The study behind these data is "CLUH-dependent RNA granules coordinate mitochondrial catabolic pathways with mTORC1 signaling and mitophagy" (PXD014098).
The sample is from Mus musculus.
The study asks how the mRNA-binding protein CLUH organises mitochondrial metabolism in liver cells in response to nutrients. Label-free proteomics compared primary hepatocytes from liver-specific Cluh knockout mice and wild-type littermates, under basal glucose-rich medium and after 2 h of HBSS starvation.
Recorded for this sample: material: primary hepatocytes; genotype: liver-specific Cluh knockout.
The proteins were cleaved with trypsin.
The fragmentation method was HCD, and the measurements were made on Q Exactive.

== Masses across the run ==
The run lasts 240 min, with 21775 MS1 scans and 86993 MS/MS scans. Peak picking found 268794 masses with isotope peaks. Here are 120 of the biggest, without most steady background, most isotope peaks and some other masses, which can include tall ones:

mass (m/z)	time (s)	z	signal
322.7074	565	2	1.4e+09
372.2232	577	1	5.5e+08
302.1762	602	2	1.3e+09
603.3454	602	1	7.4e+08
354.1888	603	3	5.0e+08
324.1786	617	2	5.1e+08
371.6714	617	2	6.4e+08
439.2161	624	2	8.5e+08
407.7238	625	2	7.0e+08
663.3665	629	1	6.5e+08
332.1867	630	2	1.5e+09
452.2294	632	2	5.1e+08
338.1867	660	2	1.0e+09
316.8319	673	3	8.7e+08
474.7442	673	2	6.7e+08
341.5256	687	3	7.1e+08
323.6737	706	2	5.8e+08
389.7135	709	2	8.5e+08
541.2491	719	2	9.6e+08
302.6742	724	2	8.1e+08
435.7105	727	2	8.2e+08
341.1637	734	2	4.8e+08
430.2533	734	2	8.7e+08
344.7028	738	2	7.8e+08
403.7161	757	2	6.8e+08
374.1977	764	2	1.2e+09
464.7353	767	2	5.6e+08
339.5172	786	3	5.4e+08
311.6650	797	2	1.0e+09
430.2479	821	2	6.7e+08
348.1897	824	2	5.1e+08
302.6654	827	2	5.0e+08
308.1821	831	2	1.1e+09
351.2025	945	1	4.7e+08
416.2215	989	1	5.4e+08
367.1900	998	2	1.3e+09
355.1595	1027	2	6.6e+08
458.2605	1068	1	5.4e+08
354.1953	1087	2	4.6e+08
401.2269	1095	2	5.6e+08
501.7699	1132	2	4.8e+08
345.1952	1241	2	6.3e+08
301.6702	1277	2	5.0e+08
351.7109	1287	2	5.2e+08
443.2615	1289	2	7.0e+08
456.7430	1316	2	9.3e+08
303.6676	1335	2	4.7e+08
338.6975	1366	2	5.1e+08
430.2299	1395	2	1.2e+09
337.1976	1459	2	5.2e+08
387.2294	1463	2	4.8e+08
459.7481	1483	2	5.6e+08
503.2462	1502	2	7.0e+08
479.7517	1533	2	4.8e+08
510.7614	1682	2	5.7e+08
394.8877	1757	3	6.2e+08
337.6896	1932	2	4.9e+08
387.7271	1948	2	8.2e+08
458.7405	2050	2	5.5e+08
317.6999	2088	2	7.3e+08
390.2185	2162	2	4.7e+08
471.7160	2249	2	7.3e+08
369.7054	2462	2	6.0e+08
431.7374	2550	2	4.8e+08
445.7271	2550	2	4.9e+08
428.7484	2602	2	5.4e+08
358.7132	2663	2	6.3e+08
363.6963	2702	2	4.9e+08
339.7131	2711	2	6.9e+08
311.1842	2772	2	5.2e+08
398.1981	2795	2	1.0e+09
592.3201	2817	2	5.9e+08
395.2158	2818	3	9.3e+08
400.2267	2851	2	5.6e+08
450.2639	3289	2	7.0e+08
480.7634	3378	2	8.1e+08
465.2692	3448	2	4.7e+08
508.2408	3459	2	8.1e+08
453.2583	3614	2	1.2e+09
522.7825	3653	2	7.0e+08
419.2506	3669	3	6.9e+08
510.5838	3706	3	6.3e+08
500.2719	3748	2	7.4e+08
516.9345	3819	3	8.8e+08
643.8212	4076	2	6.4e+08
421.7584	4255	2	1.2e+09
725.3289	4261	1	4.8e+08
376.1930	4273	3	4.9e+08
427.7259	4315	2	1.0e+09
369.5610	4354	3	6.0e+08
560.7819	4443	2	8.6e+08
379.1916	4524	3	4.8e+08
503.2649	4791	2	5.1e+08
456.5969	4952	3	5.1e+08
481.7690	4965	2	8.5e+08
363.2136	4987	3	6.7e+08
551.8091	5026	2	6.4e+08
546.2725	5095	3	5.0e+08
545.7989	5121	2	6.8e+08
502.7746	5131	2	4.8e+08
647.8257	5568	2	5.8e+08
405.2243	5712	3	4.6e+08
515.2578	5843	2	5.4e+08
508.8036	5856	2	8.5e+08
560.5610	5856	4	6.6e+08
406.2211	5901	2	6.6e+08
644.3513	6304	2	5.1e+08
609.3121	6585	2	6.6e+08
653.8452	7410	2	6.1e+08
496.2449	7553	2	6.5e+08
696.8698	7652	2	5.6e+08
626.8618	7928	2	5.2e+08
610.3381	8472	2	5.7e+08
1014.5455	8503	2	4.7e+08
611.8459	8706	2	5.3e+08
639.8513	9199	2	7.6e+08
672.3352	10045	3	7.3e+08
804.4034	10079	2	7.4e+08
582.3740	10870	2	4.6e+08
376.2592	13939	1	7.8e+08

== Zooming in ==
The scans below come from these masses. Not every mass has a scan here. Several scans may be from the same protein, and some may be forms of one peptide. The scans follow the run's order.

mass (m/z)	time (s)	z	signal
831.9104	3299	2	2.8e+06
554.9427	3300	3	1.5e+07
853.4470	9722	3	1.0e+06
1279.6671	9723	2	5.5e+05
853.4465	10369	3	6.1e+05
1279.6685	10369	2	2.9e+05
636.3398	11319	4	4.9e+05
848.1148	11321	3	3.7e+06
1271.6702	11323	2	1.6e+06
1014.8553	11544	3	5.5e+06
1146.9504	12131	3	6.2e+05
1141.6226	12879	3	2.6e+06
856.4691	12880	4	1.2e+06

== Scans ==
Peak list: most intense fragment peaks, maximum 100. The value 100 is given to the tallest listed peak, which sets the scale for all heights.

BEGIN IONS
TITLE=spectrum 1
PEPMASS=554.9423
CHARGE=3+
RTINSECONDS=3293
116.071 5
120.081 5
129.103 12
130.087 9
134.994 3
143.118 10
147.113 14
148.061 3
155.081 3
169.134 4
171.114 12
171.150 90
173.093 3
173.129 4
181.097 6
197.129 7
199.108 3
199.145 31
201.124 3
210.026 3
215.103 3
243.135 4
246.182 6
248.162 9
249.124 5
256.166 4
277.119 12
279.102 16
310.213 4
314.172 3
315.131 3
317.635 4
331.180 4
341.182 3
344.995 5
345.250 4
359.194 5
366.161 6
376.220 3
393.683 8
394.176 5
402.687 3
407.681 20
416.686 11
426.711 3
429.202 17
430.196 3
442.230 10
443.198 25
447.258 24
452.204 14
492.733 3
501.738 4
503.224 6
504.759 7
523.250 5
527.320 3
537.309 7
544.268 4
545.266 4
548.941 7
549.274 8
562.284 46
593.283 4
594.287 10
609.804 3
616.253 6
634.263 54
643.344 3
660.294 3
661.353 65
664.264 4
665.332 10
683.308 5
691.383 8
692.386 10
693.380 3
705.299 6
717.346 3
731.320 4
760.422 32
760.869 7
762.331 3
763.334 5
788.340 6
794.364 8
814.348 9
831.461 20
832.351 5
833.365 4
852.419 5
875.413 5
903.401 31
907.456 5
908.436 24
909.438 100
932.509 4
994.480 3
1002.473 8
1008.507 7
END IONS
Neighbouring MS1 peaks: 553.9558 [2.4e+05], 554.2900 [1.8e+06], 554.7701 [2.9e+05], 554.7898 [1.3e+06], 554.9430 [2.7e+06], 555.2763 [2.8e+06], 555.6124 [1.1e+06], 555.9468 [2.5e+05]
Top candidate: MGRSSDPTAVVDAQTK - 99%
From: Choline dehydrogenase, mitochondrial (Chdh, Q8BJ64)
Fragment ions: y2-NH3^2 at 116.071 | y1-H2O at 129.103 | y1-NH3 at 130.087 | int AV-CO at 143.118 | y1 at 147.113 | int TA-H2O at 155.081 | int AV at 171.114 | int TA at 173.093 | int PT-H2O at 181.097 | int PT at 199.108 | int VD at 215.103 | y2 at 248.162 | int VVD at 314.172 | int DAQ at 315.131 | b6^2 at 317.635 | y6^2 at 331.180 | y3-NH3 at 359.194 | b7^2 at 366.161 | y3 at 376.220 | b8-H2O^2 at 407.681 | b8^2 at 416.686 | b9-H2O^2 at 443.198 | y4 at 447.258 | b9^2 at 452.204 | b10-H2O^2 at 492.733 | b10^2 at 501.738 | precursor-H2O^3 at 548.941 | precursor-NH3^3 at 549.274 | y5 at 562.284 | b6-H2O at 616.253 | b6 at 634.263 | y6-H2O at 643.344 | y6 at 661.353 | b7 at 731.320 | y7 at 760.422 | b8-H2O at 814.348 | y8 at 831.461 | b9 at 903.401 | y9 at 932.509 | b10 at 1002.473
Apparently also in the isolation window: VVGC[+57.0215]SC[+57.0215]VVVK (2+, m/z 553.79): b2 at 199.145 | y2 at 246.182 | b3 at 256.166 | y3 at 345.250 | y6 at 691.383 | b7 at 762.331 | y8 at 908.436

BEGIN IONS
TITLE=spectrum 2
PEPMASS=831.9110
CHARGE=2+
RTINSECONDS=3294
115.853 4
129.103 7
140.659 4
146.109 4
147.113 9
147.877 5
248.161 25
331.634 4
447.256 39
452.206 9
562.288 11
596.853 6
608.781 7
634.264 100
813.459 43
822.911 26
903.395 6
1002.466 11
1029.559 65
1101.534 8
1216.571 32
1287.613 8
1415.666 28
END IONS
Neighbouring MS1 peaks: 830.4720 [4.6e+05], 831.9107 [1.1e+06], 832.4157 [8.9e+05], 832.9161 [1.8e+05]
Same neutral mass as scan 1, in a different charge state and at about the same time. Recurring here: that scan's b6, b9, b9^2, b10, y1, y2, y4 and y5.
Top candidate: MGRSSDPTAVVDAQTK - 99%
From: Choline dehydrogenase, mitochondrial (Chdh, Q8BJ64)
Fragment ions: y1-H2O at 129.103 | y1 at 147.113 | y2 at 248.161 | y4 at 447.256 | b9^2 at 452.206 | y5 at 562.288 | b12^2 at 608.781 | b6 at 634.264 | y8-H2O at 813.459 | precursor-H2O^2 at 822.911 | b9 at 903.395 | b10 at 1002.466 | y10 at 1029.559 | b11 at 1101.534 | b12 at 1216.571 | b13 at 1287.613 | b14 at 1415.666

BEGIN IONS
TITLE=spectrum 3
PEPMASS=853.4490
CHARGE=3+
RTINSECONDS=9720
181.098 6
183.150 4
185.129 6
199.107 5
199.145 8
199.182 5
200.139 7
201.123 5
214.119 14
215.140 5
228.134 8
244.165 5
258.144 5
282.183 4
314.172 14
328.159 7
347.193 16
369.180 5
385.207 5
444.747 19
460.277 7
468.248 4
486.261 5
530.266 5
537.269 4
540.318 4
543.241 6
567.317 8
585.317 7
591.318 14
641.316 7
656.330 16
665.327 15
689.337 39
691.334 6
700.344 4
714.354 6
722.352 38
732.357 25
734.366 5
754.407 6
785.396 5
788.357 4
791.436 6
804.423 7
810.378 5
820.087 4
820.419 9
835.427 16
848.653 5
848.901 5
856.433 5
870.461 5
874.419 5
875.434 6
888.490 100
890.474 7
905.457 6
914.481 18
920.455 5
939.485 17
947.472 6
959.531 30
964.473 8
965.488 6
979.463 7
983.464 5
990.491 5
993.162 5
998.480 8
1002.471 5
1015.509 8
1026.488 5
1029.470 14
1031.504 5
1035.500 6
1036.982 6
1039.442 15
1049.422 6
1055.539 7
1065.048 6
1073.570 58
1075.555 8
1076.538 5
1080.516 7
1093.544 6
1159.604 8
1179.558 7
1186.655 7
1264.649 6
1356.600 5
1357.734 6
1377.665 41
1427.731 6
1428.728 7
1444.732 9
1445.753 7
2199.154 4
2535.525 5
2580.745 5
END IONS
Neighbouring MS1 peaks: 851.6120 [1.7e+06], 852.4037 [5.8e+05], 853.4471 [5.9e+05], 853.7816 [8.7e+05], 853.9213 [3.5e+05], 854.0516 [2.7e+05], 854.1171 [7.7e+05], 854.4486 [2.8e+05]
Top candidate: VVDASIM[+15.9949]PSVVSGNLNAPTVMIAEK - 99%
From: Choline dehydrogenase, mitochondrial (Chdh, Q8BJ64)
Fragment ions: b2 at 199.145 | y2-H2O at 258.144 | b3 at 314.172 | y3 at 347.193 | b4 at 385.207 | y8^2 at 444.747 | y4 at 460.277 | b6-H2O at 567.317 | b6 at 585.317 | y5 at 591.318 | b7-H2O at 714.354 | b7 at 732.357 | y7 at 791.436 | y24^3 at 820.419 | y8 at 888.490 | y9 at 959.531 | b10 at 1015.509 | y10 at 1073.570 | y11 at 1186.655 | y13 at 1357.734 | y14-NH3 at 1427.731 | y14-NH3+i at 1428.728 | y14 at 1444.732

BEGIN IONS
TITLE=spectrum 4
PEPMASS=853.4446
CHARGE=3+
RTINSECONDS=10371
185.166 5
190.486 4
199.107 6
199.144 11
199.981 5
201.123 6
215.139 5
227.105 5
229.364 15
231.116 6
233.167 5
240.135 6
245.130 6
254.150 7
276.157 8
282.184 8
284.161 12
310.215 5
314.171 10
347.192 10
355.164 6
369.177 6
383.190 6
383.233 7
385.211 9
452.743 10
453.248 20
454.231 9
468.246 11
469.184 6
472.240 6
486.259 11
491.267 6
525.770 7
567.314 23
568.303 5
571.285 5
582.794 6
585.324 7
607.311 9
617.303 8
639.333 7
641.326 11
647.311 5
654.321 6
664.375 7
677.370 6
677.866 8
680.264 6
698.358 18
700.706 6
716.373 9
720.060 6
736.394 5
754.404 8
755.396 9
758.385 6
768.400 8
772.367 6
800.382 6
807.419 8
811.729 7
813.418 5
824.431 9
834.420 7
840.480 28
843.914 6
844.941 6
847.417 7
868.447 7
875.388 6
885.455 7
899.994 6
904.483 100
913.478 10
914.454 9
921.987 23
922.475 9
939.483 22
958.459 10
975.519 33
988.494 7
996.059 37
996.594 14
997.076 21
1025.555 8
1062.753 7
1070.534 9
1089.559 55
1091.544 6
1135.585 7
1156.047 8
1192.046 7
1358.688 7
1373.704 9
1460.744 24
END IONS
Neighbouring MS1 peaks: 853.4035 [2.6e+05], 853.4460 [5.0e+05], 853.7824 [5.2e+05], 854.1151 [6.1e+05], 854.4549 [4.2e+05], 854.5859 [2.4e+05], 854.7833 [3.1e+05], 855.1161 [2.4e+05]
Same precursor as scan 3, but 11 min later. A modification may sit on another residue here, which would move the fragments between the two sites. Recurring here: that scan's b2, b3, b4, b6 and y3.
Top candidate: VVDASIMPSVVSGNLNAPTVM[+15.9949]IAEK - 99%
From: Choline dehydrogenase, mitochondrial (Chdh, Q8BJ64)
Fragment ions: b2 at 199.144 | y2 at 276.157 | int PSV at 284.161 | b3 at 314.171 | y3 at 347.192 | b4 at 385.211 | y8^2 at 452.743 | b5-H2O at 454.231 | b5 at 472.240 | b6-H2O at 567.314 | b6 at 585.324 | y5 at 607.311 | b7-H2O at 698.358 | b8 at 813.418 | y8-CH4SO at 840.480 | y8 at 904.483 | y18-NH3^2 at 913.478 | y18^2 at 921.987 | y9 at 975.519 | y10 at 1089.559 | y13 at 1373.704 | y14 at 1460.744

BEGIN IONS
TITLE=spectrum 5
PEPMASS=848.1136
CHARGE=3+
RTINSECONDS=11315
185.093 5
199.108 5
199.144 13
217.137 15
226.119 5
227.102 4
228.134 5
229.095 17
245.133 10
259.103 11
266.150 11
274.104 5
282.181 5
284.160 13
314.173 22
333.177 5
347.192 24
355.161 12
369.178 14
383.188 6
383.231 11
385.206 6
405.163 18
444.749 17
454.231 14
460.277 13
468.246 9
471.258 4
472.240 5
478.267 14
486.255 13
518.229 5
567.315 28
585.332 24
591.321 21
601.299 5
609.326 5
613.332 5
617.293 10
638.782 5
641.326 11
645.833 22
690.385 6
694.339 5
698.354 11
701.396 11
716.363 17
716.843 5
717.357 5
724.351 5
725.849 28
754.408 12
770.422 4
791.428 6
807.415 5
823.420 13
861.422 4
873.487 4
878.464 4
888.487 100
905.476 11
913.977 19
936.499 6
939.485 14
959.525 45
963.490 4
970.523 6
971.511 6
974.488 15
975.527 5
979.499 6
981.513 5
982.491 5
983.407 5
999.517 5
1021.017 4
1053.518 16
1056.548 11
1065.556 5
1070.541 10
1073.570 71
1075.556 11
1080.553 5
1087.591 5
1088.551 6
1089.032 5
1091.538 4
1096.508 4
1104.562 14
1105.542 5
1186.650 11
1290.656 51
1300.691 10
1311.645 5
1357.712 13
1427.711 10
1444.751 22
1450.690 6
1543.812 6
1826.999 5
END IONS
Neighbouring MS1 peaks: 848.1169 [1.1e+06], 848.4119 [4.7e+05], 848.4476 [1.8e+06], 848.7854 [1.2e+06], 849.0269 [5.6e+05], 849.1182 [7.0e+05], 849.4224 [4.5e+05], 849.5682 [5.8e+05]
Relative to scan 4, the neutral mass is about 15.99 Da lighter. Recurring here: scan 4's b2, b3, b4, b5, b6 and y3. Moved by the same mass, divided by the ion's charge: scan 4's y5 to 591.321, y8 to 888.487, y8^2 to 444.749, y9 to 959.525, y10 to 1073.570.
Top candidate: VVDASIMPSVVSGNLNAPTVMIAEK - 99%
From: Choline dehydrogenase, mitochondrial (Chdh, Q8BJ64)
Fragment ions: int PS at 185.093 | int PT at 199.108 | b2 at 199.144 | int IM-CO at 217.137 | int NL at 228.134 | int IM at 245.133 | int SGN at 259.103 | int PSV-H2O at 266.150 | int DAS at 274.104 | int PSV at 284.160 | b3 at 314.173 | y3 at 347.192 | int PSVV at 383.231 | b4 at 385.206 | y8^2 at 444.749 | b5-H2O at 454.231 | y4 at 460.277 | y9-H2O^2 at 471.258 | b5 at 472.240 | b6-H2O at 567.315 | b6 at 585.332 | y5 at 591.321 | y6 at 690.385 | b7-H2O at 698.354 | b7 at 716.363 | y7 at 791.428 | y8 at 888.487 | y18-NH3^2 at 905.476 | y18^2 at 913.977 | y9 at 959.525 | y19^2 at 979.499 | b10-H2O at 981.513 | b10 at 999.517 | y10-NH3 at 1056.548 | y10 at 1073.570 | y11 at 1186.650 | y12 at 1300.691 | y13 at 1357.712 | y14-NH3 at 1427.711 | y14 at 1444.751 | y15 at 1543.812

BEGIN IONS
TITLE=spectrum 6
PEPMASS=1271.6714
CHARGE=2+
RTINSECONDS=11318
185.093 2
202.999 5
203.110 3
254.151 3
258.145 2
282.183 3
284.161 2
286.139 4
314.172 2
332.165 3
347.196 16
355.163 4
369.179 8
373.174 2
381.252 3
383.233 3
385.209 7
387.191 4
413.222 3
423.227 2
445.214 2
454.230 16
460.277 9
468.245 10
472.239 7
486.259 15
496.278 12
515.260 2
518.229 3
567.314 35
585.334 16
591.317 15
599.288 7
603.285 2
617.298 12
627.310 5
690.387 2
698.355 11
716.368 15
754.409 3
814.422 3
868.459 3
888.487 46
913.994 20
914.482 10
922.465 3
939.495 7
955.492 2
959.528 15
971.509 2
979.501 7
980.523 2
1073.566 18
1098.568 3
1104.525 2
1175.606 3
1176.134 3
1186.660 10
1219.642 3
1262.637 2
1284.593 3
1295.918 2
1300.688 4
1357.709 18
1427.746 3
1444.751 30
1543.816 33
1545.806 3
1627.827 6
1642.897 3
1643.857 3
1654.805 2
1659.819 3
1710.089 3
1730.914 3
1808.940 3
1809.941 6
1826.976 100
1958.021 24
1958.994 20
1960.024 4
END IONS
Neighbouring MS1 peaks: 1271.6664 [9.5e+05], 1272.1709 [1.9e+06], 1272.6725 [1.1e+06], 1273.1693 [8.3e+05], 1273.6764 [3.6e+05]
The same neutral mass as scan 5, at another charge and at about the same time. The peaks in common include that scan's y10, y11, y12, y13, y14, y15, y18^2 and y19^2.
Top candidate: VVDASIMPSVVSGNLNAPTVMIAEK - 99%
From: Choline dehydrogenase, mitochondrial (Chdh, Q8BJ64)
Fragment ions: int PS at 185.093 | y2-H2O at 258.145 | int PSV at 284.161 | int VDA at 286.139 | b3 at 314.172 | int SIM at 332.165 | y3 at 347.196 | int VDAS at 373.174 | int PSVV at 383.233 | b4 at 385.209 | int DASI at 387.191 | int MIAE at 445.214 | b5-H2O at 454.230 | y4 at 460.277 | b5 at 472.239 | b6-H2O at 567.314 | b6 at 585.334 | y5 at 591.317 | y6 at 690.387 | b7-H2O at 698.355 | b7 at 716.368 | y8 at 888.487 | y18^2 at 913.994 | y9 at 959.528 | y19^2 at 979.501 | y10 at 1073.566 | b11 at 1098.568 | y11 at 1186.660 | y12 at 1300.688 | y13 at 1357.709 | y14-NH3 at 1427.746 | y14 at 1444.751 | y15 at 1543.816 | y16 at 1642.897 | y18-H2O at 1808.940 | y18-NH3 at 1809.941 | y18 at 1826.976 | y19 at 1958.021

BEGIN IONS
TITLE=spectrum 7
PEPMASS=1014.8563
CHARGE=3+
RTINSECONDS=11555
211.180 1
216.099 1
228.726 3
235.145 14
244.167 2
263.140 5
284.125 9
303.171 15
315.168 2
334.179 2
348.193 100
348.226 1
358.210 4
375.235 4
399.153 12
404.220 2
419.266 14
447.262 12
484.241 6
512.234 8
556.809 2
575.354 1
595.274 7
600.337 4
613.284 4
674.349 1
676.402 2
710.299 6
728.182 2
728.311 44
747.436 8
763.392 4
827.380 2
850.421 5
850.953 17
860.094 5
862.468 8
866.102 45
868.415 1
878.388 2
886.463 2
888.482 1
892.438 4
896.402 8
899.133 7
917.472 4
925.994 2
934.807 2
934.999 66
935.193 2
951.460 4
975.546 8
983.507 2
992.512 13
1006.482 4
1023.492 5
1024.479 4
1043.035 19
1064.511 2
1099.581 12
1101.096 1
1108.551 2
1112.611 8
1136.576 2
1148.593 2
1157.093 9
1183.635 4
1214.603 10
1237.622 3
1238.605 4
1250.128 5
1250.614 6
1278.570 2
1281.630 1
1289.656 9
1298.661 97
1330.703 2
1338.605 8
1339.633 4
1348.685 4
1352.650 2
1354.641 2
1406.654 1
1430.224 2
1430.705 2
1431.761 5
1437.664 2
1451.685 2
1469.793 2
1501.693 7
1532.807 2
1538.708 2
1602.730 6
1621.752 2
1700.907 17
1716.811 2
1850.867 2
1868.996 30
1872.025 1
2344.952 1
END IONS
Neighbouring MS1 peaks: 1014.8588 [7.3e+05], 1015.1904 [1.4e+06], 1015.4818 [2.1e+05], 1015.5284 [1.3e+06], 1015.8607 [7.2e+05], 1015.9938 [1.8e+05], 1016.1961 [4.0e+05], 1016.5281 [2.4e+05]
Top candidate: unidentified

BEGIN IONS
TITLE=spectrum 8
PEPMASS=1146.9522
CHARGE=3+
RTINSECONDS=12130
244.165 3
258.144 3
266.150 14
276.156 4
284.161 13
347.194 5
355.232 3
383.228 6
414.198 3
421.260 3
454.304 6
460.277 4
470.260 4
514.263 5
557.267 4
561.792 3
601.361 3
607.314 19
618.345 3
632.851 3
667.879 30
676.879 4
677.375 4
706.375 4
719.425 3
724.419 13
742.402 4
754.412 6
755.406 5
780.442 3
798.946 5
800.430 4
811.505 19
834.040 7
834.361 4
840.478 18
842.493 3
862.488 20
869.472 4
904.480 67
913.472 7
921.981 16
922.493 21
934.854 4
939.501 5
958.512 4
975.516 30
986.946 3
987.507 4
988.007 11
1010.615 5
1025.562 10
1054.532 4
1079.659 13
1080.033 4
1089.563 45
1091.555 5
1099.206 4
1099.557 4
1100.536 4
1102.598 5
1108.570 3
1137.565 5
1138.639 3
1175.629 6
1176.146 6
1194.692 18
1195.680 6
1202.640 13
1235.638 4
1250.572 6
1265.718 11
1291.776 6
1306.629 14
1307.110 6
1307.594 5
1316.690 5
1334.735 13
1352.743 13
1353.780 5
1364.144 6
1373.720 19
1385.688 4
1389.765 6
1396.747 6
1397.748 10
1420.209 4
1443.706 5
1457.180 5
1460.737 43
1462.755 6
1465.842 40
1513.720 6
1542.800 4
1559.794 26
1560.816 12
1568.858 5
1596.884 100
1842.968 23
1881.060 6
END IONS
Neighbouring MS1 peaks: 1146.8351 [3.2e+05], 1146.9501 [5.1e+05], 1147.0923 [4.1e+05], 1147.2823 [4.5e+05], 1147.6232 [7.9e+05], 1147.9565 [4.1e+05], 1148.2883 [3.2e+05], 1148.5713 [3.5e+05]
Compared with scan 3, this peptide measures about 880.51 Da heavier. Shared peaks include scan 3's y3 and y4. Moved by the same mass: scan 3's b2 to 1079.659 (b10 here), b3 to 1194.692 (b11 here), b4 to 1265.718 (b12 here), b6 to 1465.842 (b14 here).
Top candidate: VIGVENLRVVDASIMPSVVSGNLNAPTVM[+15.9949]IAEK - 99%
From: Choline dehydrogenase, mitochondrial (Chdh, Q8BJ64)
Fragment ions: y2-H2O at 258.144 | int PSV-H2O at 266.150 | y2 at 276.156 | int PSV at 284.161 | y3 at 347.194 | int PSVV at 383.228 | y4 at 460.277 | int PSVVS at 470.260 | y5 at 607.314 | b13-H2O^2 at 667.879 | b13^2 at 676.879 | b13^2+i at 677.375 | y6 at 706.375 | b14-H2O^2 at 724.419 | b15^2 at 798.946 | y8-CH4SO at 840.478 | y8 at 904.480 | y18-NH3^2 at 913.472 | y18^2 at 921.981 | y9 at 975.516 | y19^2 at 987.507 | y10-CH4SO at 1025.562 | b10 at 1079.659 | y10 at 1089.563 | b23^2 at 1175.629 | b11 at 1194.692 | y11 at 1202.640 | b12 at 1265.718 | y12 at 1316.690 | b13-H2O at 1334.735 | b13 at 1352.743 | y13 at 1373.720 | y14-CH4SO at 1396.747 | y14-CH4SO+i at 1397.748 | y14-NH3 at 1443.706 | y14 at 1460.737 | y28-NH3^2 at 1462.755 | b14 at 1465.842 | y15-NH3 at 1542.800 | y15 at 1559.794 | b15 at 1596.884 | y18 at 1842.968

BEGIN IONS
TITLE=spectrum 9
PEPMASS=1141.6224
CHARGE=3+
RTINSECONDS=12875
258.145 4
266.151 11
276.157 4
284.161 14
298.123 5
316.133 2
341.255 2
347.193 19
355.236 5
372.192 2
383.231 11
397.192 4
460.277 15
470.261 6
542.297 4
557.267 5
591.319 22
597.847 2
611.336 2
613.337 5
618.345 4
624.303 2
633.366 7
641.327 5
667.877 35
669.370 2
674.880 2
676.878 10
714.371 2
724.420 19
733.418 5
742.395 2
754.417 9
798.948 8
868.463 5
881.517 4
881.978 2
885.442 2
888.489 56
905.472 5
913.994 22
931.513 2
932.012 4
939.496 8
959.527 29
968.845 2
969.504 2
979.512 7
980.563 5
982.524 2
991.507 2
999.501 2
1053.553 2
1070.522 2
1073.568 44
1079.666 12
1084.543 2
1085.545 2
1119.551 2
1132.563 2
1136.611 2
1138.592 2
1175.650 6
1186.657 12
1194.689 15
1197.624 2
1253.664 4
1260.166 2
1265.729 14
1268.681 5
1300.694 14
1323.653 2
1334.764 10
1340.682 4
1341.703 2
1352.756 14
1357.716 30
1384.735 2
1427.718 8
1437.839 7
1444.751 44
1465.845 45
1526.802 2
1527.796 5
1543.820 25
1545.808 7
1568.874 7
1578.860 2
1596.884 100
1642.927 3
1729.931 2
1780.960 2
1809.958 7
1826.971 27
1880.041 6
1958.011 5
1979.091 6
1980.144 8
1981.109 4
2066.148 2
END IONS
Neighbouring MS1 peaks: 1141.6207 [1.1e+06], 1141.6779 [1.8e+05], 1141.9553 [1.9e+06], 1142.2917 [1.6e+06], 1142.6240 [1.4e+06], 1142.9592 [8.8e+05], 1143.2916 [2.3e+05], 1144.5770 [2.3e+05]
Compared with scan 8, this peptide measures about 15.99 Da lighter. Shared peaks include scan 8's b13^2, b14, b15, b15^2, b23^2, y2, y3 and y4. Shifted by that mass: scan 8's y5 to 591.319, y8 to 888.489, y9 to 959.527, y10 to 1073.568, y11 to 1186.657.
Top candidate: VIGVENLRVVDASIMPSVVSGNLNAPTVMIAEK - 99%
From: Choline dehydrogenase, mitochondrial (Chdh, Q8BJ64)
Fragment ions: y2-H2O at 258.145 | int PSV-H2O at 266.151 | y2 at 276.157 | int PSV at 284.161 | int MPS-H2O at 298.123 | int MPS at 316.133 | y3 at 347.193 | int SGNL at 372.192 | int PSVV at 383.231 | y4 at 460.277 | int PSVVS at 470.261 | y5 at 591.319 | b11^2 at 597.847 | int PTVMIA at 613.337 | b12^2 at 633.366 | b13-H2O^2 at 667.877 | b13^2 at 676.878 | y14-NH3^2 at 714.371 | b14-H2O^2 at 724.420 | b14^2 at 733.418 | b15^2 at 798.948 | b8 at 881.517 | b17-H2O^2 at 881.978 | y8 at 888.489 | y18-NH3^2 at 905.472 | y18^2 at 913.994 | b18-H2O^2 at 931.513 | b18-NH3^2 at 932.012 | y9 at 959.527 | y19^2 at 979.512 | y10 at 1073.568 | b10 at 1079.666 | b23^2 at 1175.650 | y11 at 1186.657 | b11 at 1194.689 | b12 at 1265.729 | y12 at 1300.694 | b13-H2O at 1334.764 | y13-NH3 at 1340.682 | b13 at 1352.756 | y13 at 1357.716 | y14-NH3 at 1427.718 | a14 at 1437.839 | y14 at 1444.751 | b14 at 1465.845 | y15-NH3 at 1526.802 | y29^2 at 1527.796 | y15 at 1543.820 | b15-H2O at 1578.860 | b15 at 1596.884 | y17 at 1729.931 | b17 at 1780.960 | y18-NH3 at 1809.958 | y18 at 1826.971 | b18 at 1880.041 | y19 at 1958.011 | b19 at 1979.091 | b20 at 2066.148

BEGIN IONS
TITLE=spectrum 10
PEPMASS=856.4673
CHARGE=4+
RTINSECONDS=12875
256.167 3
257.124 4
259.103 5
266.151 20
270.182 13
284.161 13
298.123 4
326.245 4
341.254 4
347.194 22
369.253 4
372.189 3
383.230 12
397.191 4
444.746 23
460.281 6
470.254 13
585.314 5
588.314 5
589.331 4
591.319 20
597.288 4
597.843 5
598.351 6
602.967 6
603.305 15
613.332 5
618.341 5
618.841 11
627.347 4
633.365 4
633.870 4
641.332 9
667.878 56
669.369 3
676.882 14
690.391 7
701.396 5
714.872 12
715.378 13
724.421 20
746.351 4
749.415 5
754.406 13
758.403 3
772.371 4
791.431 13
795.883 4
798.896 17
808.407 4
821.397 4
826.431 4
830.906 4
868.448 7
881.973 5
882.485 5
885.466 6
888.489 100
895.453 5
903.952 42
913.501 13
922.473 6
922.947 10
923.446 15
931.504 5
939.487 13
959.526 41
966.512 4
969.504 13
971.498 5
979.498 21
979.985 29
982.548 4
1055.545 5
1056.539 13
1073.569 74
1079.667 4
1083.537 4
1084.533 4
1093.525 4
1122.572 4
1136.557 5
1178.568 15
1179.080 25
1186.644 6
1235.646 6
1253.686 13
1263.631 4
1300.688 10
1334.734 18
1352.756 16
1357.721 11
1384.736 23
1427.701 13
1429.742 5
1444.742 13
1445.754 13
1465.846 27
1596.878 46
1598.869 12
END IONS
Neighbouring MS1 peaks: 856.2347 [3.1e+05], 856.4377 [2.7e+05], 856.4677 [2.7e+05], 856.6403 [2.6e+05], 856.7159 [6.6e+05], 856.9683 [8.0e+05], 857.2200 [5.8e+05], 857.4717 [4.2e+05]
Same neutral mass as scan 9, at another charge and at about the same time. Shared peaks include scan 9's y8, y9, y10, y11, y12, y13, y14 and y19^2.
Top candidate: VIGVENLRVVDASIMPSVVSGNLNAPTVMIAEK - 99%
From: Choline dehydrogenase, mitochondrial (Chdh, Q8BJ64)
Fragment ions: int SGN at 259.103 | int PSV-H2O at 266.151 | b3 at 270.182 | int PSV at 284.161 | a4 at 341.254 | y3 at 347.194 | b4 at 369.253 | int SGNL at 372.189 | int PSVV at 383.230 | y8^2 at 444.746 | y4 at 460.281 | y11-NH3^2 at 585.314 | b11-NH3^2 at 589.331 | y5 at 591.319 | b11^2 at 597.843 | b12^2 at 633.365 | b12^2+i at 633.870 | b13-H2O^2 at 667.878 | b13^2 at 676.882 | y6 at 690.391 | b14-H2O^2 at 724.421 | y7 at 791.431 | b17-H2O^2 at 881.973 | b17-NH3^2 at 882.485 | y8 at 888.489 | b18-H2O^2 at 931.504 | y9 at 959.526 | y19^2 at 979.498 | y10-H2O at 1055.545 | y10-NH3 at 1056.539 | y10 at 1073.569 | b10 at 1079.667 | y11 at 1186.644 | y12 at 1300.688 | b13-H2O at 1334.734 | b13 at 1352.756 | y13 at 1357.721 | y14-NH3 at 1427.701 | y14 at 1444.742 | y14+i at 1445.754 | b14 at 1465.846 | b15 at 1596.878

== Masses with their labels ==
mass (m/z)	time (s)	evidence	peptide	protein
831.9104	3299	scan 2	MGRSSDPTAVVDAQTK	Chdh
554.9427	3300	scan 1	MGRSSDPTAVVDAQTK	Chdh
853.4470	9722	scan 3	VVDASIM[+15.9949]PSVVSGNLNAPTVMIAEK	Chdh
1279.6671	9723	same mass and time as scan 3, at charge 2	VVDASIM[+15.9949]PSVVSGNLNAPTVMIAEK	Chdh
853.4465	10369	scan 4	VVDASIMPSVVSGNLNAPTVM[+15.9949]IAEK	Chdh
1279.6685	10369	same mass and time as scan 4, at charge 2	VVDASIMPSVVSGNLNAPTVM[+15.9949]IAEK	Chdh
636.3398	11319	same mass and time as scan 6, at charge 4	VVDASIMPSVVSGNLNAPTVMIAEK	Chdh
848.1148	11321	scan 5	VVDASIMPSVVSGNLNAPTVMIAEK	Chdh
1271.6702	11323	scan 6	VVDASIMPSVVSGNLNAPTVMIAEK	Chdh
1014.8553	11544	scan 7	no label	-
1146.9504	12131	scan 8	VIGVENLRVVDASIMPSVVSGNLNAPTVM[+15.9949]IAEK	Chdh
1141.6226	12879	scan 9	VIGVENLRVVDASIMPSVVSGNLNAPTVMIAEK	Chdh
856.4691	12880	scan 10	VIGVENLRVVDASIMPSVVSGNLNAPTVMIAEK	Chdh

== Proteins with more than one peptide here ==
- Scans 1, 2, 3, 4, 5, 6, 8, 9 and 10: 3 peptides of Choline dehydrogenase, mitochondrial (Chdh, Q8BJ64). These scans cover residues 520-568 of its 596 residues.